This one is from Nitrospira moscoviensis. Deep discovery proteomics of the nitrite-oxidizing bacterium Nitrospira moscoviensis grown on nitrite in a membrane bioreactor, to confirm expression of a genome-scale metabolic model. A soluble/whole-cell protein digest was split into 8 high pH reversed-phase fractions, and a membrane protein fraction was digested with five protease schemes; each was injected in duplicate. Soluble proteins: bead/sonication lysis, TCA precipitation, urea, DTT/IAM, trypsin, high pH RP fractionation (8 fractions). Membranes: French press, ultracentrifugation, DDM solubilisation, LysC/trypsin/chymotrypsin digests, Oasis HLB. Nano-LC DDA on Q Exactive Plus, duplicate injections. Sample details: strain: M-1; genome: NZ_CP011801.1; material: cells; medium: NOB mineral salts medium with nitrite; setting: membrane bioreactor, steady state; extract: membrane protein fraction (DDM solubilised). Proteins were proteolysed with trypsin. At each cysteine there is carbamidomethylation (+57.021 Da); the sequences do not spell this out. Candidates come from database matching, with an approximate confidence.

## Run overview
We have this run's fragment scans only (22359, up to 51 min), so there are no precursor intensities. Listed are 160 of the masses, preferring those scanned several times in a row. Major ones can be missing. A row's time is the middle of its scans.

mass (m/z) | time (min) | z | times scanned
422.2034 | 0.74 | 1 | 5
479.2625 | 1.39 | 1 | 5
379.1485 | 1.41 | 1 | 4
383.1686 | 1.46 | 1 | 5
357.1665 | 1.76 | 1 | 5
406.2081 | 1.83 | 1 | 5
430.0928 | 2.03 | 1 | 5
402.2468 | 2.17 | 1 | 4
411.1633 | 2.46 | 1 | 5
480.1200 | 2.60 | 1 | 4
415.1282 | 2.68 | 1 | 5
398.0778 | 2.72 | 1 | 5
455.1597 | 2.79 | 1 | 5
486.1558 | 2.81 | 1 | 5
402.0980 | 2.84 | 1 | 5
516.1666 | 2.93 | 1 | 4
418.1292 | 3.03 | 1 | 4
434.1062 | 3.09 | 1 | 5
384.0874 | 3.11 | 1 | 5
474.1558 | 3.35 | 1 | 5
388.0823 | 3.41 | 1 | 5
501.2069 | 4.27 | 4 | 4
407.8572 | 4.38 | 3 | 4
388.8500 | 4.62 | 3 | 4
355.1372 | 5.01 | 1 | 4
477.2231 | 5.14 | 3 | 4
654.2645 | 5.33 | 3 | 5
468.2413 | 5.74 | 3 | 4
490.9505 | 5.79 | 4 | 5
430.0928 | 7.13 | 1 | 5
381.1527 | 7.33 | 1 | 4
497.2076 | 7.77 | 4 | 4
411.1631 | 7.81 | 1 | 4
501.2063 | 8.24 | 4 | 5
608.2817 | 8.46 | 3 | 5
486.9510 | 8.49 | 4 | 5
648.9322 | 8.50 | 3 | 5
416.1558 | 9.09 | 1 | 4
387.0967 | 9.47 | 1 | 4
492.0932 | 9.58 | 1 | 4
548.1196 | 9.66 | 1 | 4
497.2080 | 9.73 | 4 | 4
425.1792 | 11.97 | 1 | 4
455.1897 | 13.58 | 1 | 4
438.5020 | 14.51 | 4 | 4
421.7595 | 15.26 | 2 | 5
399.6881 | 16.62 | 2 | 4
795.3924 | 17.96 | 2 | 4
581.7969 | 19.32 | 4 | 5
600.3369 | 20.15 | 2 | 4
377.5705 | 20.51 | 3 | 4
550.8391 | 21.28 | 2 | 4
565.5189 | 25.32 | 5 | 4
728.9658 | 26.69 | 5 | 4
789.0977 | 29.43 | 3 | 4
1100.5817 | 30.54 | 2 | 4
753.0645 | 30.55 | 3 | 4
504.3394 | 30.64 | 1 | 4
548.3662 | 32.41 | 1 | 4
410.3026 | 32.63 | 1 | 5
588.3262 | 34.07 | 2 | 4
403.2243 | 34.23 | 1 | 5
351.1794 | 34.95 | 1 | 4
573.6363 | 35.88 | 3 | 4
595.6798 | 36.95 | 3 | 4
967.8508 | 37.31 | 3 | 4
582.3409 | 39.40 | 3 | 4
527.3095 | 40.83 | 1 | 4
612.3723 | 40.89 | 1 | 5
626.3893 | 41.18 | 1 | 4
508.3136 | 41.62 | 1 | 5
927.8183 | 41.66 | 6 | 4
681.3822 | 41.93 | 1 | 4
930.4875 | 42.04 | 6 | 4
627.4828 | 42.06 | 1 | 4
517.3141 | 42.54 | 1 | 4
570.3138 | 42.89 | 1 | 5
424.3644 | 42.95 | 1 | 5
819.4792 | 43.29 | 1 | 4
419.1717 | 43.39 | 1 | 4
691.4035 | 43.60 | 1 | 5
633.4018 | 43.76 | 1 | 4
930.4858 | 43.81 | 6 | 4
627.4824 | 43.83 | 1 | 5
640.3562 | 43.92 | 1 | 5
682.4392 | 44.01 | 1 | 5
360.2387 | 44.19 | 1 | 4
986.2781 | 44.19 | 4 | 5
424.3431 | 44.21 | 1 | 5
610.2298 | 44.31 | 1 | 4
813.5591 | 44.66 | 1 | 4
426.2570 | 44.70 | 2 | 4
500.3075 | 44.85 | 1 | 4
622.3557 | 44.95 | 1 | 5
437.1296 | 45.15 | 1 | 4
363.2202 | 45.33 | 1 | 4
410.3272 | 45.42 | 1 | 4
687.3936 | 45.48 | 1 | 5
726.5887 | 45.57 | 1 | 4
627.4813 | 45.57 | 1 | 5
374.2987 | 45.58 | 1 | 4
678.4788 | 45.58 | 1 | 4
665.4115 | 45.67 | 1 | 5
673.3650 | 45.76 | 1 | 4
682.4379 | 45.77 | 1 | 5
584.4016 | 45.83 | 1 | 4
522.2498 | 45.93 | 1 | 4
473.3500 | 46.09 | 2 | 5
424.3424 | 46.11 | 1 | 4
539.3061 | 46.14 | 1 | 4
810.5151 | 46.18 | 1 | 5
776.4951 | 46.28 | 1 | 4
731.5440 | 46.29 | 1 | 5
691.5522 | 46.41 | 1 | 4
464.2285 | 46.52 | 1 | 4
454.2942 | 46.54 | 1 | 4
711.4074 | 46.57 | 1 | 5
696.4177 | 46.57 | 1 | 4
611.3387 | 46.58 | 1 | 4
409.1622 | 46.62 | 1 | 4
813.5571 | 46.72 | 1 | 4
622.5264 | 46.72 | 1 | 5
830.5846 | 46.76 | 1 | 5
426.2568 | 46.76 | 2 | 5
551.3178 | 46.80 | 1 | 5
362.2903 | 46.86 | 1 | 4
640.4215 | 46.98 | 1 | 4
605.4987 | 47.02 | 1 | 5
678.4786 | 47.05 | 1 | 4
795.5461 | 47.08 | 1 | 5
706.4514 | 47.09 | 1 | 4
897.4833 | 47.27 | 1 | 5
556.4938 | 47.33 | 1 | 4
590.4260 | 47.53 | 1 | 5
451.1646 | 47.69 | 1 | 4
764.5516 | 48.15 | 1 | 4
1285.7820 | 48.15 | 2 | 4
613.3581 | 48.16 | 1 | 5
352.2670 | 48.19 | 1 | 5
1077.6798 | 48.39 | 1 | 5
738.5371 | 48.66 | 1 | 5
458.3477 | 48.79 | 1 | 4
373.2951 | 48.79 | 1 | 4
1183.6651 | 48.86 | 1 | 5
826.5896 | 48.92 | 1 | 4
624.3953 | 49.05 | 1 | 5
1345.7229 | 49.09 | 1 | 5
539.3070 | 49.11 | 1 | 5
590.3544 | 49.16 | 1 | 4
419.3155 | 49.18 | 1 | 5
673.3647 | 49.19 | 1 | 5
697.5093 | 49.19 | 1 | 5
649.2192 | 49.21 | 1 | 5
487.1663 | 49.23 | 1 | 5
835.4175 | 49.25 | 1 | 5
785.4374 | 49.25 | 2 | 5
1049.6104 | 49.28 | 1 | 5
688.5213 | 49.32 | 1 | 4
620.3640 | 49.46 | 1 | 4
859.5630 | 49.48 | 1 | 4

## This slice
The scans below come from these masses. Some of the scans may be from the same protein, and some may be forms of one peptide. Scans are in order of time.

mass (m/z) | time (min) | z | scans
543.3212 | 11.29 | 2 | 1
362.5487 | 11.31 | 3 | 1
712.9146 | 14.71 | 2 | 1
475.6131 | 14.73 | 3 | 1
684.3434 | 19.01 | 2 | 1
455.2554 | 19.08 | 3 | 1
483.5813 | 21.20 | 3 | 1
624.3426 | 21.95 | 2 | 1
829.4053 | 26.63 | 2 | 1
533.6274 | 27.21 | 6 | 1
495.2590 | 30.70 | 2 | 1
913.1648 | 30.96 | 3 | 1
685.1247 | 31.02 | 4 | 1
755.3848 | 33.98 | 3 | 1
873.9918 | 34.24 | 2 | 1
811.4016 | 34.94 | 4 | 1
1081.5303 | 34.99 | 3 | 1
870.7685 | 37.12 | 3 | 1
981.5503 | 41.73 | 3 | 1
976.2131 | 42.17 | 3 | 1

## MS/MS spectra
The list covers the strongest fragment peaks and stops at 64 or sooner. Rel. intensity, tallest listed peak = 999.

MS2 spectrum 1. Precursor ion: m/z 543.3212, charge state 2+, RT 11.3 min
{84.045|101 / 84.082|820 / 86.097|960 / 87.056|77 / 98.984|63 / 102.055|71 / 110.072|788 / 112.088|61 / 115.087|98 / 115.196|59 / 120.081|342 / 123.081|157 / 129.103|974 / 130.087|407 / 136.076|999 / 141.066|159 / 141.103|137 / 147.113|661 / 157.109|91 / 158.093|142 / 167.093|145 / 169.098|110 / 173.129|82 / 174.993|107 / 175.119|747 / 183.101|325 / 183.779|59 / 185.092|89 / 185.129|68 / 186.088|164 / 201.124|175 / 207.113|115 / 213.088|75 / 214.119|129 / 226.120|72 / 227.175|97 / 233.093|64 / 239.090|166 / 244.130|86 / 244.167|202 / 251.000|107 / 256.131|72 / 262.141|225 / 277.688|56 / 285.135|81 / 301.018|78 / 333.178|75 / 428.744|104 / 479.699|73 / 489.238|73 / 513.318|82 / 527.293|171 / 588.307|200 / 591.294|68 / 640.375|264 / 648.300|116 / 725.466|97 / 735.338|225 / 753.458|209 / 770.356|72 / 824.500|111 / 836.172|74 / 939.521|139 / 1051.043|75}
Rank 1: LRQELLADK
Reliability: confident
Also possible: none
Ions assigned: {"y(1)": 147.113, "y(2)": 262.141, "y(3)": 333.178, "b(4)": 527.293, "b(5)": 640.375, "b(6)": 753.458, "b(7)": 824.500, "b(8)": 939.521, "y(1)-H2O": 129.103, "y(1)-NH3": 130.087, "y(2)-H2O": 244.130, "a(6)": 725.466, "imm(E-H2O)": 84.045, "imm(K-NH3)": 84.082, "imm(L/I)": 86.097, "imm(E)": 102.055, "imm(R-NH3)": 112.088}

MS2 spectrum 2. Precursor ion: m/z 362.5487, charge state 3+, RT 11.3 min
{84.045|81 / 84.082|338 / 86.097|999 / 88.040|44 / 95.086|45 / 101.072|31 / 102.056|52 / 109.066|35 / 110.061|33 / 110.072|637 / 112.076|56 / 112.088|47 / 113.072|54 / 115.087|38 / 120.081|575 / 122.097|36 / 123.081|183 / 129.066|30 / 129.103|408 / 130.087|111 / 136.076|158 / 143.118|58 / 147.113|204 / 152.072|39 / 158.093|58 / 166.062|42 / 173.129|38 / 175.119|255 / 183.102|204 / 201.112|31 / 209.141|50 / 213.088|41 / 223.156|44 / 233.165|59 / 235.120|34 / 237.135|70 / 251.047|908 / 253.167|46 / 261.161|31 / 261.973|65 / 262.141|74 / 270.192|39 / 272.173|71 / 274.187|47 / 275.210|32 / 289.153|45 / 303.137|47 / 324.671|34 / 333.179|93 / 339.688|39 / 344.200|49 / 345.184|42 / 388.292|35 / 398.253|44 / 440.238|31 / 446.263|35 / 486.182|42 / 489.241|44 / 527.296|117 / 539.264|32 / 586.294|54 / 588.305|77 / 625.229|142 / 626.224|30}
The same neutral mass as scan 1, at another charge and at about the same time. Shared peaks include that scan's b(4), y(1), y(2) and y(3).
Rank 1: LRQELLADK
Reliability: confident
Also possible: none
Ions assigned: {"y(1)": 147.113, "y(2)": 262.141, "y(3)": 333.179, "y(4)": 446.263, "b(2)": 270.192, "b(3)": 398.253, "b(4)": 527.296, "y(1)-H2O": 129.103, "y(1)-NH3": 130.087, "b(2)-NH3": 253.167, "imm(E-H2O)": 84.045, "imm(K-NH3)": 84.082, "imm(L/I)": 86.097, "imm(D)": 88.040, "imm(Q)": 101.072, "imm(E)": 102.056, "imm(R-NH3)": 112.088}

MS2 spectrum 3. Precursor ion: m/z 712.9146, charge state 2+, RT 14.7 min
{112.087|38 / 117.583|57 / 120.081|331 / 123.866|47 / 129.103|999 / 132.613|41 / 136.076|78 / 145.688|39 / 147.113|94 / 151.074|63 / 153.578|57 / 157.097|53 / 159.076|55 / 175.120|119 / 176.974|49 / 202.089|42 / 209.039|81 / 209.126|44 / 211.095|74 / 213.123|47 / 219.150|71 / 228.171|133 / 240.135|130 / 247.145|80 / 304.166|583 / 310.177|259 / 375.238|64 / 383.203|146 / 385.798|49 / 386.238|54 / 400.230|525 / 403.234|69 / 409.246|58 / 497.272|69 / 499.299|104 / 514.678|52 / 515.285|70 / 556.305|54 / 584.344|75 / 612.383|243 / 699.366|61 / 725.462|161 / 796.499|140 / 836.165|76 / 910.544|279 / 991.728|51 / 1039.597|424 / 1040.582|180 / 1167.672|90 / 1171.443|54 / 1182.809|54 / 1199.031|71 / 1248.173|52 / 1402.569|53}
Rank 1: GTVKENAILVPQR
Reliability: confident
Also possible: none
Ions assigned: {"y(1)": 175.120, "y(3)": 400.230, "y(4)": 499.299, "y(5)": 612.383, "y(6)": 725.462, "y(7)": 796.499, "y(8)": 910.544, "y(9)": 1039.597, "y(10)": 1167.672, "y(10)++": 584.344, "b(2)": 159.076, "b(4)": 386.238, "b(5)": 515.285, "y(3)-NH3": 383.203, "b(3)-H2O": 240.135, "b(5)-H2O": 497.272, "imm(R-NH3)": 112.087}

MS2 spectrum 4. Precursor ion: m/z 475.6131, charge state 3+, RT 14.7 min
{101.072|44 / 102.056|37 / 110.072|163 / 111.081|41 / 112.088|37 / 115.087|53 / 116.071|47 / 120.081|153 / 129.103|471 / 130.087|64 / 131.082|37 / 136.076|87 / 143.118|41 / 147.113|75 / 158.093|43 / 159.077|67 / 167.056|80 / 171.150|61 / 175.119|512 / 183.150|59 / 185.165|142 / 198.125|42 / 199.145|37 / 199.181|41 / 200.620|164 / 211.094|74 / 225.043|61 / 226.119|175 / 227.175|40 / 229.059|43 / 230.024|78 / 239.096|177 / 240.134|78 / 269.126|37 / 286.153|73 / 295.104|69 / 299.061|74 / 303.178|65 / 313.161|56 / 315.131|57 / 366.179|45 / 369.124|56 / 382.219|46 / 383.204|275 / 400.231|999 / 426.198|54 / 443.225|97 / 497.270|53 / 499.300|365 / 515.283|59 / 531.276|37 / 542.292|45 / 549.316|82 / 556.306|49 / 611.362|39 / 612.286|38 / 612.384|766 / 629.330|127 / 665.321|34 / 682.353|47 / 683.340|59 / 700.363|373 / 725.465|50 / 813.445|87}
The same neutral mass as scan 3, at another charge and at about the same time. Recurring here: scan 3's b(2), b(5), y(1), y(3), y(4), y(5) and y(6).
Rank 1: GTVKENAILVPQR
Reliability: confident
Also possible: none
Ions assigned: {"y(1)": 175.119, "y(2)": 303.178, "y(3)": 400.231, "y(3)++": 200.620, "y(4)": 499.300, "y(5)": 612.384, "y(6)": 725.465, "b(2)": 159.077, "b(5)": 515.283, "b(6)": 629.330, "b(7)": 700.363, "b(8)": 813.445, "y(1)-NH3": 158.093, "y(2)-NH3": 286.153, "y(3)-H2O": 382.219, "y(3)-NH3": 383.204, "b(3)-H2O": 240.134, "b(5)-H2O": 497.270, "b(7)-H2O": 682.353, "b(7)-NH3": 683.340, "a(2)": 131.082, "int(PQ-CO)": 198.125, "int(IL-CO)": 199.181, "int(PQ)": 226.119, "int(IL)": 227.175, "int(ENA)": 315.131, "int(KENA)": 443.225, "imm(Q)": 101.072, "imm(E)": 102.056, "imm(R-NH3)": 112.088}

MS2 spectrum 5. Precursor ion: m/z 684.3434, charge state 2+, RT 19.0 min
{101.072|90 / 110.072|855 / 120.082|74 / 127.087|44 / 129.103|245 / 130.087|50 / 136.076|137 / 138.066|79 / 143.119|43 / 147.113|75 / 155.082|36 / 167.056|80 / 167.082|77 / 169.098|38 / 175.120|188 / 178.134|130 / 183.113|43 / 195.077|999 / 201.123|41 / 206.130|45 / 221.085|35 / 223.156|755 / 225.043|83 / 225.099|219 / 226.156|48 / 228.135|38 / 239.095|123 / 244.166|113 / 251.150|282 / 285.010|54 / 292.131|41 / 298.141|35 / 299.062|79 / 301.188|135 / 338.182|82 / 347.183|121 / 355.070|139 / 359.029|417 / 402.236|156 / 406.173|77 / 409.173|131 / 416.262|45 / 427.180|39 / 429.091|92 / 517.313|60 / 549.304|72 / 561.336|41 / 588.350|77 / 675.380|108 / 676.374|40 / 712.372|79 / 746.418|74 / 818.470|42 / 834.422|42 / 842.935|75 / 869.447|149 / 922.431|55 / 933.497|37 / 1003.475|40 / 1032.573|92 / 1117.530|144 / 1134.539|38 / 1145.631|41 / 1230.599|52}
Rank 1: HINYQYFTGPK
Reliability: confident
Also possible: none
Ions assigned: {"y(1)": 147.113, "y(2)": 244.166, "y(3)": 301.188, "y(4)": 402.236, "y(5)": 549.304, "y(6)": 712.372, "y(9)": 1117.530, "b(2)": 251.150, "y(1)-H2O": 129.103, "y(1)-NH3": 130.087, "y(2)-H2O": 226.156, "b(3)-H2O": 347.183, "a(2)": 223.156, "int(NYQ)": 406.173, "imm(Q)": 101.072, "imm(H)": 110.072, "imm(F)": 120.082, "imm(Y)": 136.076}

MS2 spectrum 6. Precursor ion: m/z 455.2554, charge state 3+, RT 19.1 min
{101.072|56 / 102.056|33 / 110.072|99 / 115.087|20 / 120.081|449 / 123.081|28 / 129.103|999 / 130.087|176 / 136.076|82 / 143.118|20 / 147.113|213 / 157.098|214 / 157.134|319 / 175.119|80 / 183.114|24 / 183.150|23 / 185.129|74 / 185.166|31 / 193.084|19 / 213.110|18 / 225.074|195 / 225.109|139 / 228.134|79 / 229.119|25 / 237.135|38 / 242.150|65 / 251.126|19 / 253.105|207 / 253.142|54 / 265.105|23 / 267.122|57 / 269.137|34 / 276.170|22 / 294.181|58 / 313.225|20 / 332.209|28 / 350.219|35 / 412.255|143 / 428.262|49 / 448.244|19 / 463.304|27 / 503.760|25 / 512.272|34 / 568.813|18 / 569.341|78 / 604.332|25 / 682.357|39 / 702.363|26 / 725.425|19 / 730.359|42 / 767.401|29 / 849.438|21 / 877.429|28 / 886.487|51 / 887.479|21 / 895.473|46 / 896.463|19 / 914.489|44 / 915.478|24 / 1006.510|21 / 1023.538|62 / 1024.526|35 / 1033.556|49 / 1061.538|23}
Rank 1: GVAIQGRPSGFFK
Reliability: confident
Also possible: none
Ions assigned: {"y(1)": 147.113, "y(2)": 294.181, "y(6)": 682.357, "y(8)": 895.473, "y(8)++": 448.244, "y(9)": 1023.538, "y(9)++": 512.272, "y(10)++": 568.813, "y(11)++": 604.332, "b(2)": 157.098, "b(3)": 228.134, "y(1)-NH3": 130.087, "y(2)-H2O": 276.170, "y(9)-NH3": 1006.510, "y(9)-NH3++": 503.760, "a(2)": 129.103, "int(AI-CO)": 157.134, "int(AI)": 185.129, "int(IQ)": 242.150, "int(VAIQ)": 412.255, "imm(Q)": 101.072, "imm(F)": 120.081}

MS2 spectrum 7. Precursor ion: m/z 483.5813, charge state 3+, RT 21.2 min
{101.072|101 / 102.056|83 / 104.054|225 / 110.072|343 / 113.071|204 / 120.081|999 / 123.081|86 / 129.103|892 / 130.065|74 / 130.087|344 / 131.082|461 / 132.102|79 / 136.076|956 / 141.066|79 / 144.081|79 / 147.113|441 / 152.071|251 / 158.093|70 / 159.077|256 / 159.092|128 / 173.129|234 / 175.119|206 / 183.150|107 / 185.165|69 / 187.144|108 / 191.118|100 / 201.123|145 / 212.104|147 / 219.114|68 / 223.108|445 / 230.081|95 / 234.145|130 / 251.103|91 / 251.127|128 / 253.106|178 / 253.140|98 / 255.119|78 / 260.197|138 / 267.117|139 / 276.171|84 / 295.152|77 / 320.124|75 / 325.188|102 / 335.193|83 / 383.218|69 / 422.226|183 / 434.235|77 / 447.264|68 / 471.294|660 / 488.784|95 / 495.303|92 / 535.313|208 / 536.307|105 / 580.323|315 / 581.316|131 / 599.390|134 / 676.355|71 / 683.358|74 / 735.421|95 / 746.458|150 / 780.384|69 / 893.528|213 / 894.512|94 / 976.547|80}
Rank 1: ASSYM(+15.99)FFKPNLK
Reliability: confident
Also possible: none
Ions assigned: {"y(1)": 147.113, "y(2)": 260.197, "y(4)": 471.294, "y(5)": 599.390, "y(6)": 746.458, "y(7)": 893.528, "y(7)++": 447.264, "b(2)": 159.077, "y(1)-H2O": 129.103, "y(1)-NH3": 130.087, "b(2)-H2O": 141.066, "a(2)": 131.082, "int(PN)": 212.104, "int(SY-CO)": 223.108, "int(SY)": 251.103, "int(FK)": 276.171, "int(PNL)": 325.188, "imm(M)": 104.054, "imm(F)": 120.081, "imm(Y)": 136.076}

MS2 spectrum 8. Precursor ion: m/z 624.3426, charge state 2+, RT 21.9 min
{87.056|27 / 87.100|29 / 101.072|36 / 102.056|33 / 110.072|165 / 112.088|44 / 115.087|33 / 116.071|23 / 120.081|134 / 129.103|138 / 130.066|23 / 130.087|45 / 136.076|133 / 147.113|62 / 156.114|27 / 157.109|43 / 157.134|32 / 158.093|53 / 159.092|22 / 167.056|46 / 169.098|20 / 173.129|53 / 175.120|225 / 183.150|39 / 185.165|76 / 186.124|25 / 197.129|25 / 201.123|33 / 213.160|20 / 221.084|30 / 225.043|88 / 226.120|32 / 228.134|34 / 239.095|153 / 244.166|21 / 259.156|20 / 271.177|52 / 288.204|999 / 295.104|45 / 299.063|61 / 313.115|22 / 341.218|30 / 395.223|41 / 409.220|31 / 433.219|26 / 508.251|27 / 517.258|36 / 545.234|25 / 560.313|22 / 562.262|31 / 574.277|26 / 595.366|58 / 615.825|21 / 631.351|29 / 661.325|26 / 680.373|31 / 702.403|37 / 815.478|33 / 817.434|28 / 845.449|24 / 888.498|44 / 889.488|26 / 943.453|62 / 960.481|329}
Rank 1: RFEEVIADIR
Reliability: confident
Also possible: none
Ions assigned: {"y(1)": 175.120, "y(2)": 288.204, "b(3)": 433.219, "b(4)": 562.262, "b(5)": 661.325, "b(7)": 845.449, "b(8)": 960.481, "y(1)-H2O": 157.109, "y(1)-NH3": 158.093, "y(2)-NH3": 271.177, "b(4)-NH3": 545.234, "b(8)-NH3": 943.453, "p-NH3++": 615.825, "int(VI-CO)": 185.165, "int(VI)": 213.160, "imm(E)": 102.056, "imm(R-NH3)": 112.088, "imm(F)": 120.081}

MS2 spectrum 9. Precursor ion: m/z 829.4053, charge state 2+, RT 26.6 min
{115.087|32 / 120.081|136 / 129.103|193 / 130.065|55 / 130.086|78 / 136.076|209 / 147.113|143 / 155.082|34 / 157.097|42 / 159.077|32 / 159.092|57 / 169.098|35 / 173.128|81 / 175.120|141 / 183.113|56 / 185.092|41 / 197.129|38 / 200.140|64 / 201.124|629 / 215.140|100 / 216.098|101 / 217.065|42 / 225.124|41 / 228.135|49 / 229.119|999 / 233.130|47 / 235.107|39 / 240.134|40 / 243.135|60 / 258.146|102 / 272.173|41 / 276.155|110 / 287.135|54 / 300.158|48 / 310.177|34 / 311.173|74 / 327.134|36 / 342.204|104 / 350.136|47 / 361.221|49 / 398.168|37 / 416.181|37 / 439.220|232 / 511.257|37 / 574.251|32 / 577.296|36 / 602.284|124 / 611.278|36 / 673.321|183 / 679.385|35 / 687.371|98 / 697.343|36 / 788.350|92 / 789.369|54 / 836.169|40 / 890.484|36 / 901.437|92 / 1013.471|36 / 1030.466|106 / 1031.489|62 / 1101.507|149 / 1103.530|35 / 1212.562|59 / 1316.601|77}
Rank 1: VELSQAELDAYYEK
Reliability: confident
Also possible: none
Ions assigned: {"y(1)": 147.113, "y(2)": 276.155, "y(3)": 439.220, "y(4)": 602.284, "y(5)": 673.321, "y(6)": 788.350, "y(7)": 901.437, "y(8)": 1030.466, "y(9)": 1101.507, "y(11)": 1316.601, "b(2)": 229.119, "b(3)": 342.204, "y(1)-H2O": 129.103, "y(1)-NH3": 130.086, "y(2)-H2O": 258.146, "y(10)-NH3": 1212.562, "a(2)": 201.124, "int(EL-CO)": 215.140, "int(SQ)": 216.098, "int(EL-H2O)": 225.124, "int(AY)": 235.107, "int(EL)": 243.135, "int(SQA)": 287.135, "int(LDA)": 300.158, "int(YY)": 327.134, "int(DAY)": 350.136, "int(SQAE)": 416.181, "imm(Y)": 136.076}

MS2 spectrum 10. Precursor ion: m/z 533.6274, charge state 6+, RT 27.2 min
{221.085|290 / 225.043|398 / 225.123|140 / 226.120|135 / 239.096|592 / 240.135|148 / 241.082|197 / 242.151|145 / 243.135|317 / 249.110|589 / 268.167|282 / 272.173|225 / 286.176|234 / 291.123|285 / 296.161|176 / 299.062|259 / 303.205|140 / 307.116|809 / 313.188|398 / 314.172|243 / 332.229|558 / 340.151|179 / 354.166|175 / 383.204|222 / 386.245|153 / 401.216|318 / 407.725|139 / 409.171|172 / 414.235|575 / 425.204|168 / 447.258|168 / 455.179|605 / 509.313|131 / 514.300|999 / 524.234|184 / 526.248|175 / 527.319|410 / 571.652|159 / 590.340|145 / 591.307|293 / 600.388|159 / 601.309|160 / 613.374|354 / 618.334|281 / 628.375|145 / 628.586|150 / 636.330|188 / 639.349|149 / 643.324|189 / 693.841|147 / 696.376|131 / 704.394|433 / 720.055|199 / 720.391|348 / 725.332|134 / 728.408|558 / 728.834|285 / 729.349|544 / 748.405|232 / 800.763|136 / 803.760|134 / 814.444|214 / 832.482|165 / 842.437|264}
Rank 1: unidentified

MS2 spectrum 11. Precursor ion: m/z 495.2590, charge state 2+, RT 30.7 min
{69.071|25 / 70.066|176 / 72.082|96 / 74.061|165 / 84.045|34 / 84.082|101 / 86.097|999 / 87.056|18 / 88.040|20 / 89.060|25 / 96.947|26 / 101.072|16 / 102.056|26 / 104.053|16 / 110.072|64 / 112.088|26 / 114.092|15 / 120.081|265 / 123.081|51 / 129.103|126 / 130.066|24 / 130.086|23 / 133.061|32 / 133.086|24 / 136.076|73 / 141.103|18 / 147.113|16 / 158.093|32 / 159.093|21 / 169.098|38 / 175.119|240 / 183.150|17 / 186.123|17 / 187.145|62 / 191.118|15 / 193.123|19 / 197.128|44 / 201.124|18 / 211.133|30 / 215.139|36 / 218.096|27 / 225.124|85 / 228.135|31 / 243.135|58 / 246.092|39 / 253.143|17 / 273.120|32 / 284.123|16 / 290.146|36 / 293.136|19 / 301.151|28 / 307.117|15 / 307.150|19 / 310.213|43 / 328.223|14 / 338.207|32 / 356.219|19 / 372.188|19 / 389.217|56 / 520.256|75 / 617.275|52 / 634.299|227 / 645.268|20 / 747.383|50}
Rank 1: ELLMQEAR
Reliability: likely
Also possible: none
Ions assigned: {"y(1)": 175.119, "y(5)": 634.299, "y(6)": 747.383, "b(2)": 243.135, "b(3)": 356.219, "y(1)-NH3": 158.093, "y(5)-NH3": 617.275, "b(2)-H2O": 225.124, "b(3)-H2O": 338.207, "a(1)": 102.056, "a(2)": 215.139, "a(3)": 328.223, "imm(E-H2O)": 84.045, "imm(L/I)": 86.097, "imm(Q)": 101.072, "imm(M)": 104.053, "imm(R-NH3)": 112.088}

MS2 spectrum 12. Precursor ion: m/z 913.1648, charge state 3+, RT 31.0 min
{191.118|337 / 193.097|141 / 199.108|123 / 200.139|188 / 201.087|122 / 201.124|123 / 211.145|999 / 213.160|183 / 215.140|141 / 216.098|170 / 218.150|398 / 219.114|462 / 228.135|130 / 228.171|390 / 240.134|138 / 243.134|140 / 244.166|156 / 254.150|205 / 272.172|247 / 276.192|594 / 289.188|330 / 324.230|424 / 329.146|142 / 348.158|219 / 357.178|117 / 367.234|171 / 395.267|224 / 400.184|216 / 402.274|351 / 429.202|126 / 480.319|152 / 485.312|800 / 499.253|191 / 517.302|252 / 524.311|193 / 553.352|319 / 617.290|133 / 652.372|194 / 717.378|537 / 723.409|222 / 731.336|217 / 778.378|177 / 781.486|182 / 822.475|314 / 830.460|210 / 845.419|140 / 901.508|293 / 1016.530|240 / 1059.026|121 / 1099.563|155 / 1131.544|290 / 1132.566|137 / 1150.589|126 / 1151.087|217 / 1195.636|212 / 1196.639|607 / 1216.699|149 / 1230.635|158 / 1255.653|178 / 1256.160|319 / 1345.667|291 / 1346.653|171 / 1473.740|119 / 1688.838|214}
Rank 1: VKPLLAEQAVSQKDVDDAIAEDLAAK
Reliability: confident
Also possible: none
Ions assigned: {"y(2)": 218.150, "y(3)": 289.188, "y(4)": 402.274, "y(5)": 517.302, "y(7)": 717.378, "y(8)": 830.460, "y(9)": 901.508, "y(10)": 1016.530, "y(11)": 1131.544, "y(12)": 1230.635, "y(13)": 1345.667, "y(14)": 1473.740, "y(16)": 1688.838, "y(22)++": 1150.589, "y(24)++": 1255.653, "b(2)": 228.171, "y(2)-H2O": 200.139, "y(2)-NH3": 201.124, "b(2)-NH3": 211.145, "b(7)-H2O++": 367.234, "int(PLL)": 324.230, "int(AEQ)": 329.146, "int(PLLA)": 395.267, "int(AEQA)": 400.184, "int(IAED)": 429.202, "int(PLLAE)": 524.311, "int(PLLAEQ)": 652.372, "y(22)++ iso1": 1151.087, "y(24)++ iso1": 1256.160}

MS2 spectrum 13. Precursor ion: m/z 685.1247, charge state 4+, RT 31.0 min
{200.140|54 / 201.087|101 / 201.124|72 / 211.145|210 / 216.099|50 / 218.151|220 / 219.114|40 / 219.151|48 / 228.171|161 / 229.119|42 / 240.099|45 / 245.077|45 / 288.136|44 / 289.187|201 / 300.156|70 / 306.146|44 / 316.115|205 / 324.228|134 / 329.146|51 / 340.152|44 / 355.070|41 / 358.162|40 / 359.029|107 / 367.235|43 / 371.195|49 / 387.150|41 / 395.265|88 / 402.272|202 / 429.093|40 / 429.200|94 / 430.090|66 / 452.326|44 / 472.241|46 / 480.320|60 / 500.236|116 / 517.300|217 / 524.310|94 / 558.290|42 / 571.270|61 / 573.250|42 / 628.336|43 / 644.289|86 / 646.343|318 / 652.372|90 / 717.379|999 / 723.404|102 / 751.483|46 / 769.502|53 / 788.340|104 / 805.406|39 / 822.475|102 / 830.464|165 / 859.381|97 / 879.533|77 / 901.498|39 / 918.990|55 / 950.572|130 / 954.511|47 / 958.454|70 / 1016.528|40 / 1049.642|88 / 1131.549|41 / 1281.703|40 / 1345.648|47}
The same neutral mass as scan 12, in a different charge state and at about the same time. The peaks in common include that scan's y(4), y(5), y(7), y(8), y(9), y(10), y(11) and y(13).
Rank 1: VKPLLAEQAVSQKDVDDAIAEDLAAK
Reliability: confident
Also possible: none
Ions assigned: {"y(2)": 218.151, "y(3)": 289.187, "y(4)": 402.272, "y(5)": 517.300, "y(6)": 646.343, "y(7)": 717.379, "y(8)": 830.464, "y(9)": 901.498, "y(10)": 1016.528, "y(11)": 1131.549, "y(13)": 1345.648, "b(2)": 228.171, "b(8)": 879.533, "b(9)": 950.572, "b(10)": 1049.642, "b(17)++": 918.990, "b(18)++": 954.511, "y(2)-H2O": 200.140, "y(2)-NH3": 201.124, "y(6)-H2O": 628.336, "b(2)-NH3": 211.145, "b(7)-H2O++": 367.235, "int(AE)": 201.087, "int(SQ)": 216.099, "int(DL)": 229.119, "int(ED)": 245.077, "int(DAI)": 300.156, "int(AED)": 316.115, "int(PLL)": 324.228, "int(AEQ)": 329.146, "int(EDL-H2O)": 340.152, "int(EDL)": 358.162, "int(DAIA)": 371.195, "int(PLLA)": 395.265, "int(IAED)": 429.200, "int(KPLL)": 452.326, "int(PLLAE)": 524.310, "int(PLLAEQ)": 652.372, "y(2) iso1": 219.151}

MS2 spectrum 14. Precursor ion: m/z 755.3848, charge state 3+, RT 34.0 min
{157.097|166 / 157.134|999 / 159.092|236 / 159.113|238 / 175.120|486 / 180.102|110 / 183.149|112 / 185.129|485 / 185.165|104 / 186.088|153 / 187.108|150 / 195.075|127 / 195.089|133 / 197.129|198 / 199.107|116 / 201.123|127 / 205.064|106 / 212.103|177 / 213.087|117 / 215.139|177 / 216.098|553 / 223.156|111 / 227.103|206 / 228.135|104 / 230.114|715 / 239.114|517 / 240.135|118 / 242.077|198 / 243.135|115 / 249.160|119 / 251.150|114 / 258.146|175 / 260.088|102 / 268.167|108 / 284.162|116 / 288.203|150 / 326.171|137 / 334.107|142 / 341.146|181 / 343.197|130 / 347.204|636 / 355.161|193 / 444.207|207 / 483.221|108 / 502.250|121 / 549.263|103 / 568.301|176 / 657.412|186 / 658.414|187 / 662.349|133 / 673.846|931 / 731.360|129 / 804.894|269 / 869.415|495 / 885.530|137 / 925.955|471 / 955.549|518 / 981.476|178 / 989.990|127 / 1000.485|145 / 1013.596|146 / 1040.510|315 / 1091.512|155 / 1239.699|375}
Rank 1: AITQLEFDVRWNELSDATR
Reliability: confident
Also possible: none
Ions assigned: {"y(1)": 175.120, "y(3)": 347.204, "y(5)": 549.263, "y(6)": 662.349, "y(9)": 1091.512, "y(11)++": 673.846, "y(12)++": 731.360, "y(13)++": 804.894, "y(14)++": 869.415, "y(15)++": 925.955, "y(16)++": 989.990, "y(17)++": 1040.510, "b(2)": 185.129, "y(16)-NH3++": 981.476, "b(3)-H2O": 268.167, "a(2)": 157.134, "int(IT-H2O)": 197.129, "int(LS)": 201.123, "int(TQ-H2O)": 212.103, "int(IT)": 215.139, "int(TQ)": 230.114, "int(LE)": 243.135, "int(ITQ)": 343.197, "int(NELS)": 444.207, "imm(W)": 159.092}

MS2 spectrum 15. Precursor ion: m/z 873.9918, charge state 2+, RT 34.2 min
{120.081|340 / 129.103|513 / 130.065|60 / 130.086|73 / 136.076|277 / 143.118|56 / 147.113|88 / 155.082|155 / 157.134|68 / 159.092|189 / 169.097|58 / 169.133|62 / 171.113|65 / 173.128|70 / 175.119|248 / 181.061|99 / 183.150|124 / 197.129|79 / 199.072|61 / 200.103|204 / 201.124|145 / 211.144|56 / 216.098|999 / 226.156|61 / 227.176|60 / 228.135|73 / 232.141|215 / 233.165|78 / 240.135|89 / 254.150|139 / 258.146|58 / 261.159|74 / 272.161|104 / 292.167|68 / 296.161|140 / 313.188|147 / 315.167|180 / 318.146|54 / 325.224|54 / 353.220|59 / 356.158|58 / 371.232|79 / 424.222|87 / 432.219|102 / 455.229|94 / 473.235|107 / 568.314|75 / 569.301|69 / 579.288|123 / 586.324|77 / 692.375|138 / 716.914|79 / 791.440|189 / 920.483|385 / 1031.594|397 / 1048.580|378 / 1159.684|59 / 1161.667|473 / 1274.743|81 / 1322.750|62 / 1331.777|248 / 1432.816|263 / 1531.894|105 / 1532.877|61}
Rank 1: SQVTGILKEVLFAEGR
Reliability: confident
Also possible: none
Ions assigned: {"y(1)": 175.119, "y(2)": 232.141, "y(4)": 432.219, "y(5)": 579.288, "y(6)": 692.375, "y(7)": 791.440, "y(8)": 920.483, "y(9)": 1048.580, "y(10)": 1161.667, "y(11)": 1274.743, "y(12)": 1331.777, "y(13)": 1432.816, "y(13)++": 716.914, "y(14)": 1531.894, "b(2)": 216.098, "b(3)": 315.167, "b(5)": 473.235, "b(6)": 586.324, "b(2)-NH3": 199.072, "b(5)-H2O": 455.229, "b(6)-H2O": 568.314, "b(6)-NH3": 569.301, "int(GI-CO)": 143.118, "int(GI)": 171.113, "int(VT-CO)": 173.128, "int(VT)": 201.124, "int(IL)": 227.176, "int(QV)": 228.135, "int(LF-CO)": 233.165, "int(KE-H2O)": 240.135, "int(TGI-H2O)": 254.150, "int(KE)": 258.146, "int(LF)": 261.159, "int(TGI)": 272.161, "int(LKE-H2O)": 353.220, "int(LKE)": 371.232, "imm(F)": 120.081}

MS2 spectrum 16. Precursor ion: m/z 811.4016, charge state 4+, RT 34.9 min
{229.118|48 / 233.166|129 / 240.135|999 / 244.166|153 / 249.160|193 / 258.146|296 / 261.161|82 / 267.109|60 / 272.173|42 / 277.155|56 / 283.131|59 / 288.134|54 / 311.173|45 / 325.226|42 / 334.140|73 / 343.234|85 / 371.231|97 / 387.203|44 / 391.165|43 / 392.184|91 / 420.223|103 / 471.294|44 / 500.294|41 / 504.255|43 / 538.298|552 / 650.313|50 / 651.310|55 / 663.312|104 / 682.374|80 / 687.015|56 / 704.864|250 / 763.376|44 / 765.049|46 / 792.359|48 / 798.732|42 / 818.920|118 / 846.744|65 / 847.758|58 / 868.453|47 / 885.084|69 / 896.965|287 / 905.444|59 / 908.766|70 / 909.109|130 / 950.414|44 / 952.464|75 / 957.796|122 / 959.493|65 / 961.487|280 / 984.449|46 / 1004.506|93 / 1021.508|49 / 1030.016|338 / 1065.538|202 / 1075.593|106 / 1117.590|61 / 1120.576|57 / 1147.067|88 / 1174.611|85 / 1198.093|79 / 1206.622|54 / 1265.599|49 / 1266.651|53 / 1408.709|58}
Rank 1: GTVIFADGSTYAHEGVLDFADVGLRTETGSR picked at isotope +1
Reliability: confident
Also possible: none
Ions assigned: {"y(4)": 420.223, "y(6)": 650.313, "y(10)": 1075.593, "y(10)++": 538.298, "y(13)": 1408.709, "y(13)++": 704.864, "y(15)++": 818.920, "y(16)++": 868.453, "y(17)++": 896.965, "y(18)++": 961.487, "y(19)++": 1030.016, "y(19)+++": 687.015, "y(20)++": 1065.538, "y(21)++": 1147.067, "y(21)+++": 765.049, "y(22)+++": 798.732, "y(24)+++": 846.744, "y(25)+++": 885.084, "y(26)+++": 908.766, "y(27)+++": 957.796, "b(3)": 258.146, "b(4)": 371.231, "y(9)-NH3": 959.493, "y(19)-NH3++": 1021.508, "b(3)-H2O": 240.135, "b(5)-H2O": 500.294, "a(4)": 343.234, "int(LD)": 229.118, "int(IF-CO)": 233.166, "int(IF)": 261.161, "int(HE)": 267.109, "int(FAD)": 334.140, "int(RTE)": 387.203, "int(FADG)": 391.165}

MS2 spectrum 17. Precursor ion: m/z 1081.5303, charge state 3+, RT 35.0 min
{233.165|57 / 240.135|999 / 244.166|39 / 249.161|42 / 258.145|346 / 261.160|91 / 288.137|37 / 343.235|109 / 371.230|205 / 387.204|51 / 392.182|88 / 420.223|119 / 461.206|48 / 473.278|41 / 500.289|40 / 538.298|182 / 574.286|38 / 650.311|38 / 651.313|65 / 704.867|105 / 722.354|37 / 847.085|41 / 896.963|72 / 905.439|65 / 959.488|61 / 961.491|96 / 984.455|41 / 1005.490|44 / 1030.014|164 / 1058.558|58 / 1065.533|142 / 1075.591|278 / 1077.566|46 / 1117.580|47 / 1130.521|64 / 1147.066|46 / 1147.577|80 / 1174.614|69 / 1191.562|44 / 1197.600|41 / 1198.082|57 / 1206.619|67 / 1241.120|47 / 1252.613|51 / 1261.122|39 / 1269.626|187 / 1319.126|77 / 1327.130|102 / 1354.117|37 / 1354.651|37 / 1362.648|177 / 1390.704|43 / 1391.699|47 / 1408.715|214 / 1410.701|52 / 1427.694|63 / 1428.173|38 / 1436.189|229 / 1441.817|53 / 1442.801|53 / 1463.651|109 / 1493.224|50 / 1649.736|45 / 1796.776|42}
Rank 1: GTVIFADGSTYAHEGVLDFADVGLRTETGSR picked at isotope +1
Reliability: confident
Also possible: none
Ions assigned: {"y(4)": 420.223, "y(6)": 650.311, "y(10)": 1075.591, "y(10)++": 538.298, "y(13)": 1408.715, "y(13)++": 704.867, "y(17)++": 896.963, "y(18)++": 961.491, "y(19)++": 1030.014, "y(20)++": 1065.533, "y(21)++": 1147.066, "y(22)++": 1197.600, "y(23)++": 1241.120, "y(24)++": 1269.626, "y(25)++": 1327.130, "y(26)++": 1362.648, "y(27)++": 1436.189, "b(3)": 258.145, "b(4)": 371.230, "y(9)-NH3": 959.488, "y(10)-NH3": 1058.558, "y(13)-H2O": 1390.704, "y(13)-NH3": 1391.699, "y(24)-NH3++": 1261.122, "y(26)-NH3++": 1354.117, "y(27)-NH3++": 1427.694, "b(3)-H2O": 240.135, "b(5)-H2O": 500.289, "a(4)": 343.235, "int(IF-CO)": 233.165, "int(IF)": 261.160, "y(6) iso1": 651.313, "y(21)++ iso1": 1147.577}

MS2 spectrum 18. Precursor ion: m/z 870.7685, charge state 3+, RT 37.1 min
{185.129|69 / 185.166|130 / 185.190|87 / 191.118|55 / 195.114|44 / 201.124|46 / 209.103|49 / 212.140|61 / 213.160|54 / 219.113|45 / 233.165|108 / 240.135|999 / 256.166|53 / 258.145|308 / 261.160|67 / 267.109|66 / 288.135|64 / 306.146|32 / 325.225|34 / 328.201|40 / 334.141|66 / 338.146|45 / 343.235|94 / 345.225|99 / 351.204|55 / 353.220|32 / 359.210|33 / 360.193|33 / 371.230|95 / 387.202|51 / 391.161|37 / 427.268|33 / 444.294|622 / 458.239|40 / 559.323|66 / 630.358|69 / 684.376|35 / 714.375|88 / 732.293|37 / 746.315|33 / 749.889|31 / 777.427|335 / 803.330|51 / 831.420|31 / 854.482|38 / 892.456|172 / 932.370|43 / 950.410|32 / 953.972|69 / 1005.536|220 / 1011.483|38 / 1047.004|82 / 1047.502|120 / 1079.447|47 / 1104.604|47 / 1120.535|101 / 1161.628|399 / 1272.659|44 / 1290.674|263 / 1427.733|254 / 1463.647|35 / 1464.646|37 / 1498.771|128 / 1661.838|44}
Rank 1: GTVIFADGSTYAHEGVLDFADVGLR
Reliability: confident
Also possible: none
Ions assigned: {"y(3)": 345.225, "y(4)": 444.294, "y(5)": 559.323, "y(6)": 630.358, "y(7)": 777.427, "y(8)": 892.456, "y(9)": 1005.536, "y(10)": 1104.604, "y(11)": 1161.628, "y(12)": 1290.674, "y(13)": 1427.733, "y(13)++": 714.375, "y(14)": 1498.771, "y(14)++": 749.889, "y(15)": 1661.838, "y(15)++": 831.420, "y(18)++": 953.972, "y(19)++": 1011.483, "y(20)++": 1047.004, "y(21)++": 1120.535, "b(3)": 258.145, "b(4)": 371.230, "y(3)-NH3": 328.201, "y(4)-NH3": 427.268, "y(12)-H2O": 1272.659, "b(3)-H2O": 240.135, "b(4)-H2O": 353.220, "a(4)": 343.235, "int(VI-CO)": 185.166, "int(FA-CO)": 191.118, "int(TV)": 201.124, "int(AH)": 209.103, "int(VI)": 213.160, "int(FA)": 219.113, "int(IF-CO)": 233.165, "int(IF)": 261.160, "int(HE)": 267.109, "int(FAD)": 334.141, "int(AHE)": 338.146, "int(FADG)": 391.161, "y(20)++ iso1": 1047.502}

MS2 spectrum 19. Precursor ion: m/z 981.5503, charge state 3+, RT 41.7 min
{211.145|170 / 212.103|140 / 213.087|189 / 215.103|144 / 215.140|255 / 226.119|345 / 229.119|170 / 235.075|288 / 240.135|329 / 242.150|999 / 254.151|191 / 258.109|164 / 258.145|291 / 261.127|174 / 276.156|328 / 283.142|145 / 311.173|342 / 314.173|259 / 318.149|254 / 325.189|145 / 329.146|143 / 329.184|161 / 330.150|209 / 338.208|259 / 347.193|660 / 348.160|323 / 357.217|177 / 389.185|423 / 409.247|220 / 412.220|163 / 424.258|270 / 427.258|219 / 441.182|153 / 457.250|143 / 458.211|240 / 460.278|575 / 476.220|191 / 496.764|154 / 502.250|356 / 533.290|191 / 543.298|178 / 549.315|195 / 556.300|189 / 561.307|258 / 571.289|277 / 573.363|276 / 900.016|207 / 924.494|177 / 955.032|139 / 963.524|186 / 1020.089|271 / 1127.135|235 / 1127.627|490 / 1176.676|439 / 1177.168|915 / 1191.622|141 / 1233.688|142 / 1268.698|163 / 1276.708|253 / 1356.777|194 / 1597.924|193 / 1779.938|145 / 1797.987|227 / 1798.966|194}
Rank 1: AGIM(+15.99)SIVDVLQAEAAVASRVEQILLAEK picked at isotope +2
Reliability: confident
Also possible: none
Ions assigned: {"y(2)": 276.156, "y(3)": 347.193, "y(4)": 460.278, "y(5)": 573.363, "y(12)": 1356.777, "y(15)": 1597.924, "y(17)": 1797.987, "y(18)++": 963.524, "y(19)++": 1020.089, "y(21)++": 1127.135, "y(22)++": 1176.676, "y(24)++": 1276.708, "b(3)": 242.150, "b(4)": 389.185, "b(5)": 476.220, "y(2)-H2O": 258.145, "y(3)-H2O": 329.184, "y(11)-NH3": 1268.698, "y(18)-NH3++": 955.032, "b(4)-CH4SO": 325.189, "b(5)-CH4SO": 412.220, "b(5)-H2O": 458.211, "b(6)-H2O": 571.289, "int(VD)": 215.103, "int(VE)": 229.119, "int(M(+15.99)S)": 235.075, "int(EQ)": 258.109, "int(IM(+15.99))": 261.127, "int(VDV)": 314.173, "int(GIM(+15.99))": 318.149, "int(QAE)": 329.146, "int(IM(+15.99)S-H2O)": 330.150, "int(IM(+15.99)S)": 348.160, "int(IVDV)": 427.258, "y(21)++ iso1": 1127.627, "y(22)++ iso1": 1177.168}

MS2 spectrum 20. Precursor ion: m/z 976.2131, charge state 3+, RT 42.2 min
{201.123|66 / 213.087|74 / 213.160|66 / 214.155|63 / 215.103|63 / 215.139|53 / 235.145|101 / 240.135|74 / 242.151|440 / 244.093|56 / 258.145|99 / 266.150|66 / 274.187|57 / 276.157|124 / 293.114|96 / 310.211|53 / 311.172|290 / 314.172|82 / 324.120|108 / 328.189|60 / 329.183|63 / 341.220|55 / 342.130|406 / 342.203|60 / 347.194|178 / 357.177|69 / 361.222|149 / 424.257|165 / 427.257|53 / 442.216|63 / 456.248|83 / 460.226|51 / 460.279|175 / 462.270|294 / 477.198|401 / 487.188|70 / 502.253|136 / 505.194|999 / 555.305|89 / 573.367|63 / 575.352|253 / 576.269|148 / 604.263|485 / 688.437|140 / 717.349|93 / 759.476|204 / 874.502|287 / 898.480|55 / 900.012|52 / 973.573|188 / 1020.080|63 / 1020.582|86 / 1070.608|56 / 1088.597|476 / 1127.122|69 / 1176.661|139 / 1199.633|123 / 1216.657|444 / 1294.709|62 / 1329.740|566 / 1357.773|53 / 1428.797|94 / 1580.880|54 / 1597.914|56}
Rank 1: AGIMSIVDVLQAEAAVASRVEQILLAEK picked at isotope +2
Reliability: probable
Also possible: none
Ions assigned: {"y(2)": 276.157, "y(3)": 347.194, "y(4)": 460.279, "y(5)": 573.367, "y(15)": 1597.914, "y(19)++": 1020.080, "y(21)++": 1127.122, "y(22)++": 1176.661, "b(3)": 242.151, "b(5)": 460.226, "y(2)-H2O": 258.145, "y(3)-H2O": 329.183, "y(15)-NH3": 1580.880, "b(5)-H2O": 442.216, "b(6)-H2O": 555.305, "a(3)": 214.155, "y(19)++ iso1": 1020.582}

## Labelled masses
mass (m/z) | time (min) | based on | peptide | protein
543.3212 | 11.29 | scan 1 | LRQELLADK | peptidylprolyl isomerase (A0A0K2GJH1)
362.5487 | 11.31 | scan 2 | LRQELLADK | peptidylprolyl isomerase (A0A0K2GJH1)
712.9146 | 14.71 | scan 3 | GTVKENAILVPQR | RND efflux system, membrane fusion protein (A0A0K2G6A9)
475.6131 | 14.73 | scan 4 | GTVKENAILVPQR | RND efflux system, membrane fusion protein (A0A0K2G6A9)
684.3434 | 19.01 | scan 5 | HINYQYFTGPK | Glycosyltransferase 2-like domain-containing protein (A0A0K2GG19)
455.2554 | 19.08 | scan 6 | GVAIQGRPSGFFK | Glycosyltransferase 2-like domain-containing protein (A0A0K2GG19)
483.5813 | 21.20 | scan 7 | ASSYM(+15.99)FFKPNLK | Lipoprotein (A0A0K2GCM1)
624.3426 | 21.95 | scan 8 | RFEEVIADIR | peptidylprolyl isomerase (A0A0K2GJH1)
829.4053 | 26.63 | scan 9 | VELSQAELDAYYEK | peptidylprolyl isomerase (A0A0K2GJH1)
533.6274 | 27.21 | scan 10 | unlabelled | -
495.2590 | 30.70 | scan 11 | ELLMQEAR (uncertain) | peptidylprolyl isomerase (A0A0K2GJH1), if the peptide is right
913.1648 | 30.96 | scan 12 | VKPLLAEQAVSQKDVDDAIAEDLAAK | RND efflux system, membrane fusion protein (A0A0K2G6A9)
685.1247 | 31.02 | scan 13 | VKPLLAEQAVSQKDVDDAIAEDLAAK | RND efflux system, membrane fusion protein (A0A0K2G6A9)
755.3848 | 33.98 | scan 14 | AITQLEFDVRWNELSDATR | peptidylprolyl isomerase (A0A0K2GJH1)
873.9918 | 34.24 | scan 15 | SQVTGILKEVLFAEGR | RND efflux system, membrane fusion protein (A0A0K2G6A9)
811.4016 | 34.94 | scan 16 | GTVIFADGSTYAHEGVLDFADVGLRTETGSR picked at isotope +1 | RND efflux system, membrane fusion protein (A0A0K2G6A9)
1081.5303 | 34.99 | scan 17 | GTVIFADGSTYAHEGVLDFADVGLRTETGSR picked at isotope +1 | RND efflux system, membrane fusion protein (A0A0K2G6A9)
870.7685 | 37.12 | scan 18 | GTVIFADGSTYAHEGVLDFADVGLR | RND efflux system, membrane fusion protein (A0A0K2G6A9)
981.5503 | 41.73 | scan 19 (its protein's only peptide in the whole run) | AGIM(+15.99)SIVDVLQAEAAVASRVEQILLAEK picked at isotope +2 | Putative Outer membrane efflux protein (A0A0K2GGL0) (rests on one peptide)
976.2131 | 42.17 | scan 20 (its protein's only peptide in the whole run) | AGIMSIVDVLQAEAAVASRVEQILLAEK picked at isotope +2 | Putative Outer membrane efflux protein (A0A0K2GGL0) (rests on one peptide)

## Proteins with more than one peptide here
- Scans 1, 2, 8, 9 and 14: 4 peptides of peptidylprolyl isomerase (NITMOv2_4628, A0A0K2GJH1). These scans cover residues 43-61, 123-136, 250-258 and 262-271 of its 292 residues. Scan 11 may belong here too.
- Scans 3, 4, 12, 13, 15, 16, 17 and 18: 5 peptides of RND efflux system, membrane fusion protein (NITMOv2_0024, A0A0K2G6A9). These scans cover residues 75-90, 134-159, 249-279 and 304-316 of its 415 residues.
- Scans 5 and 6: 2 peptides of Glycosyltransferase 2-like domain-containing protein (NITMOv2_3499, A0A0K2GG19). These scans cover residues 63-73 and 133-145 of its 338 residues.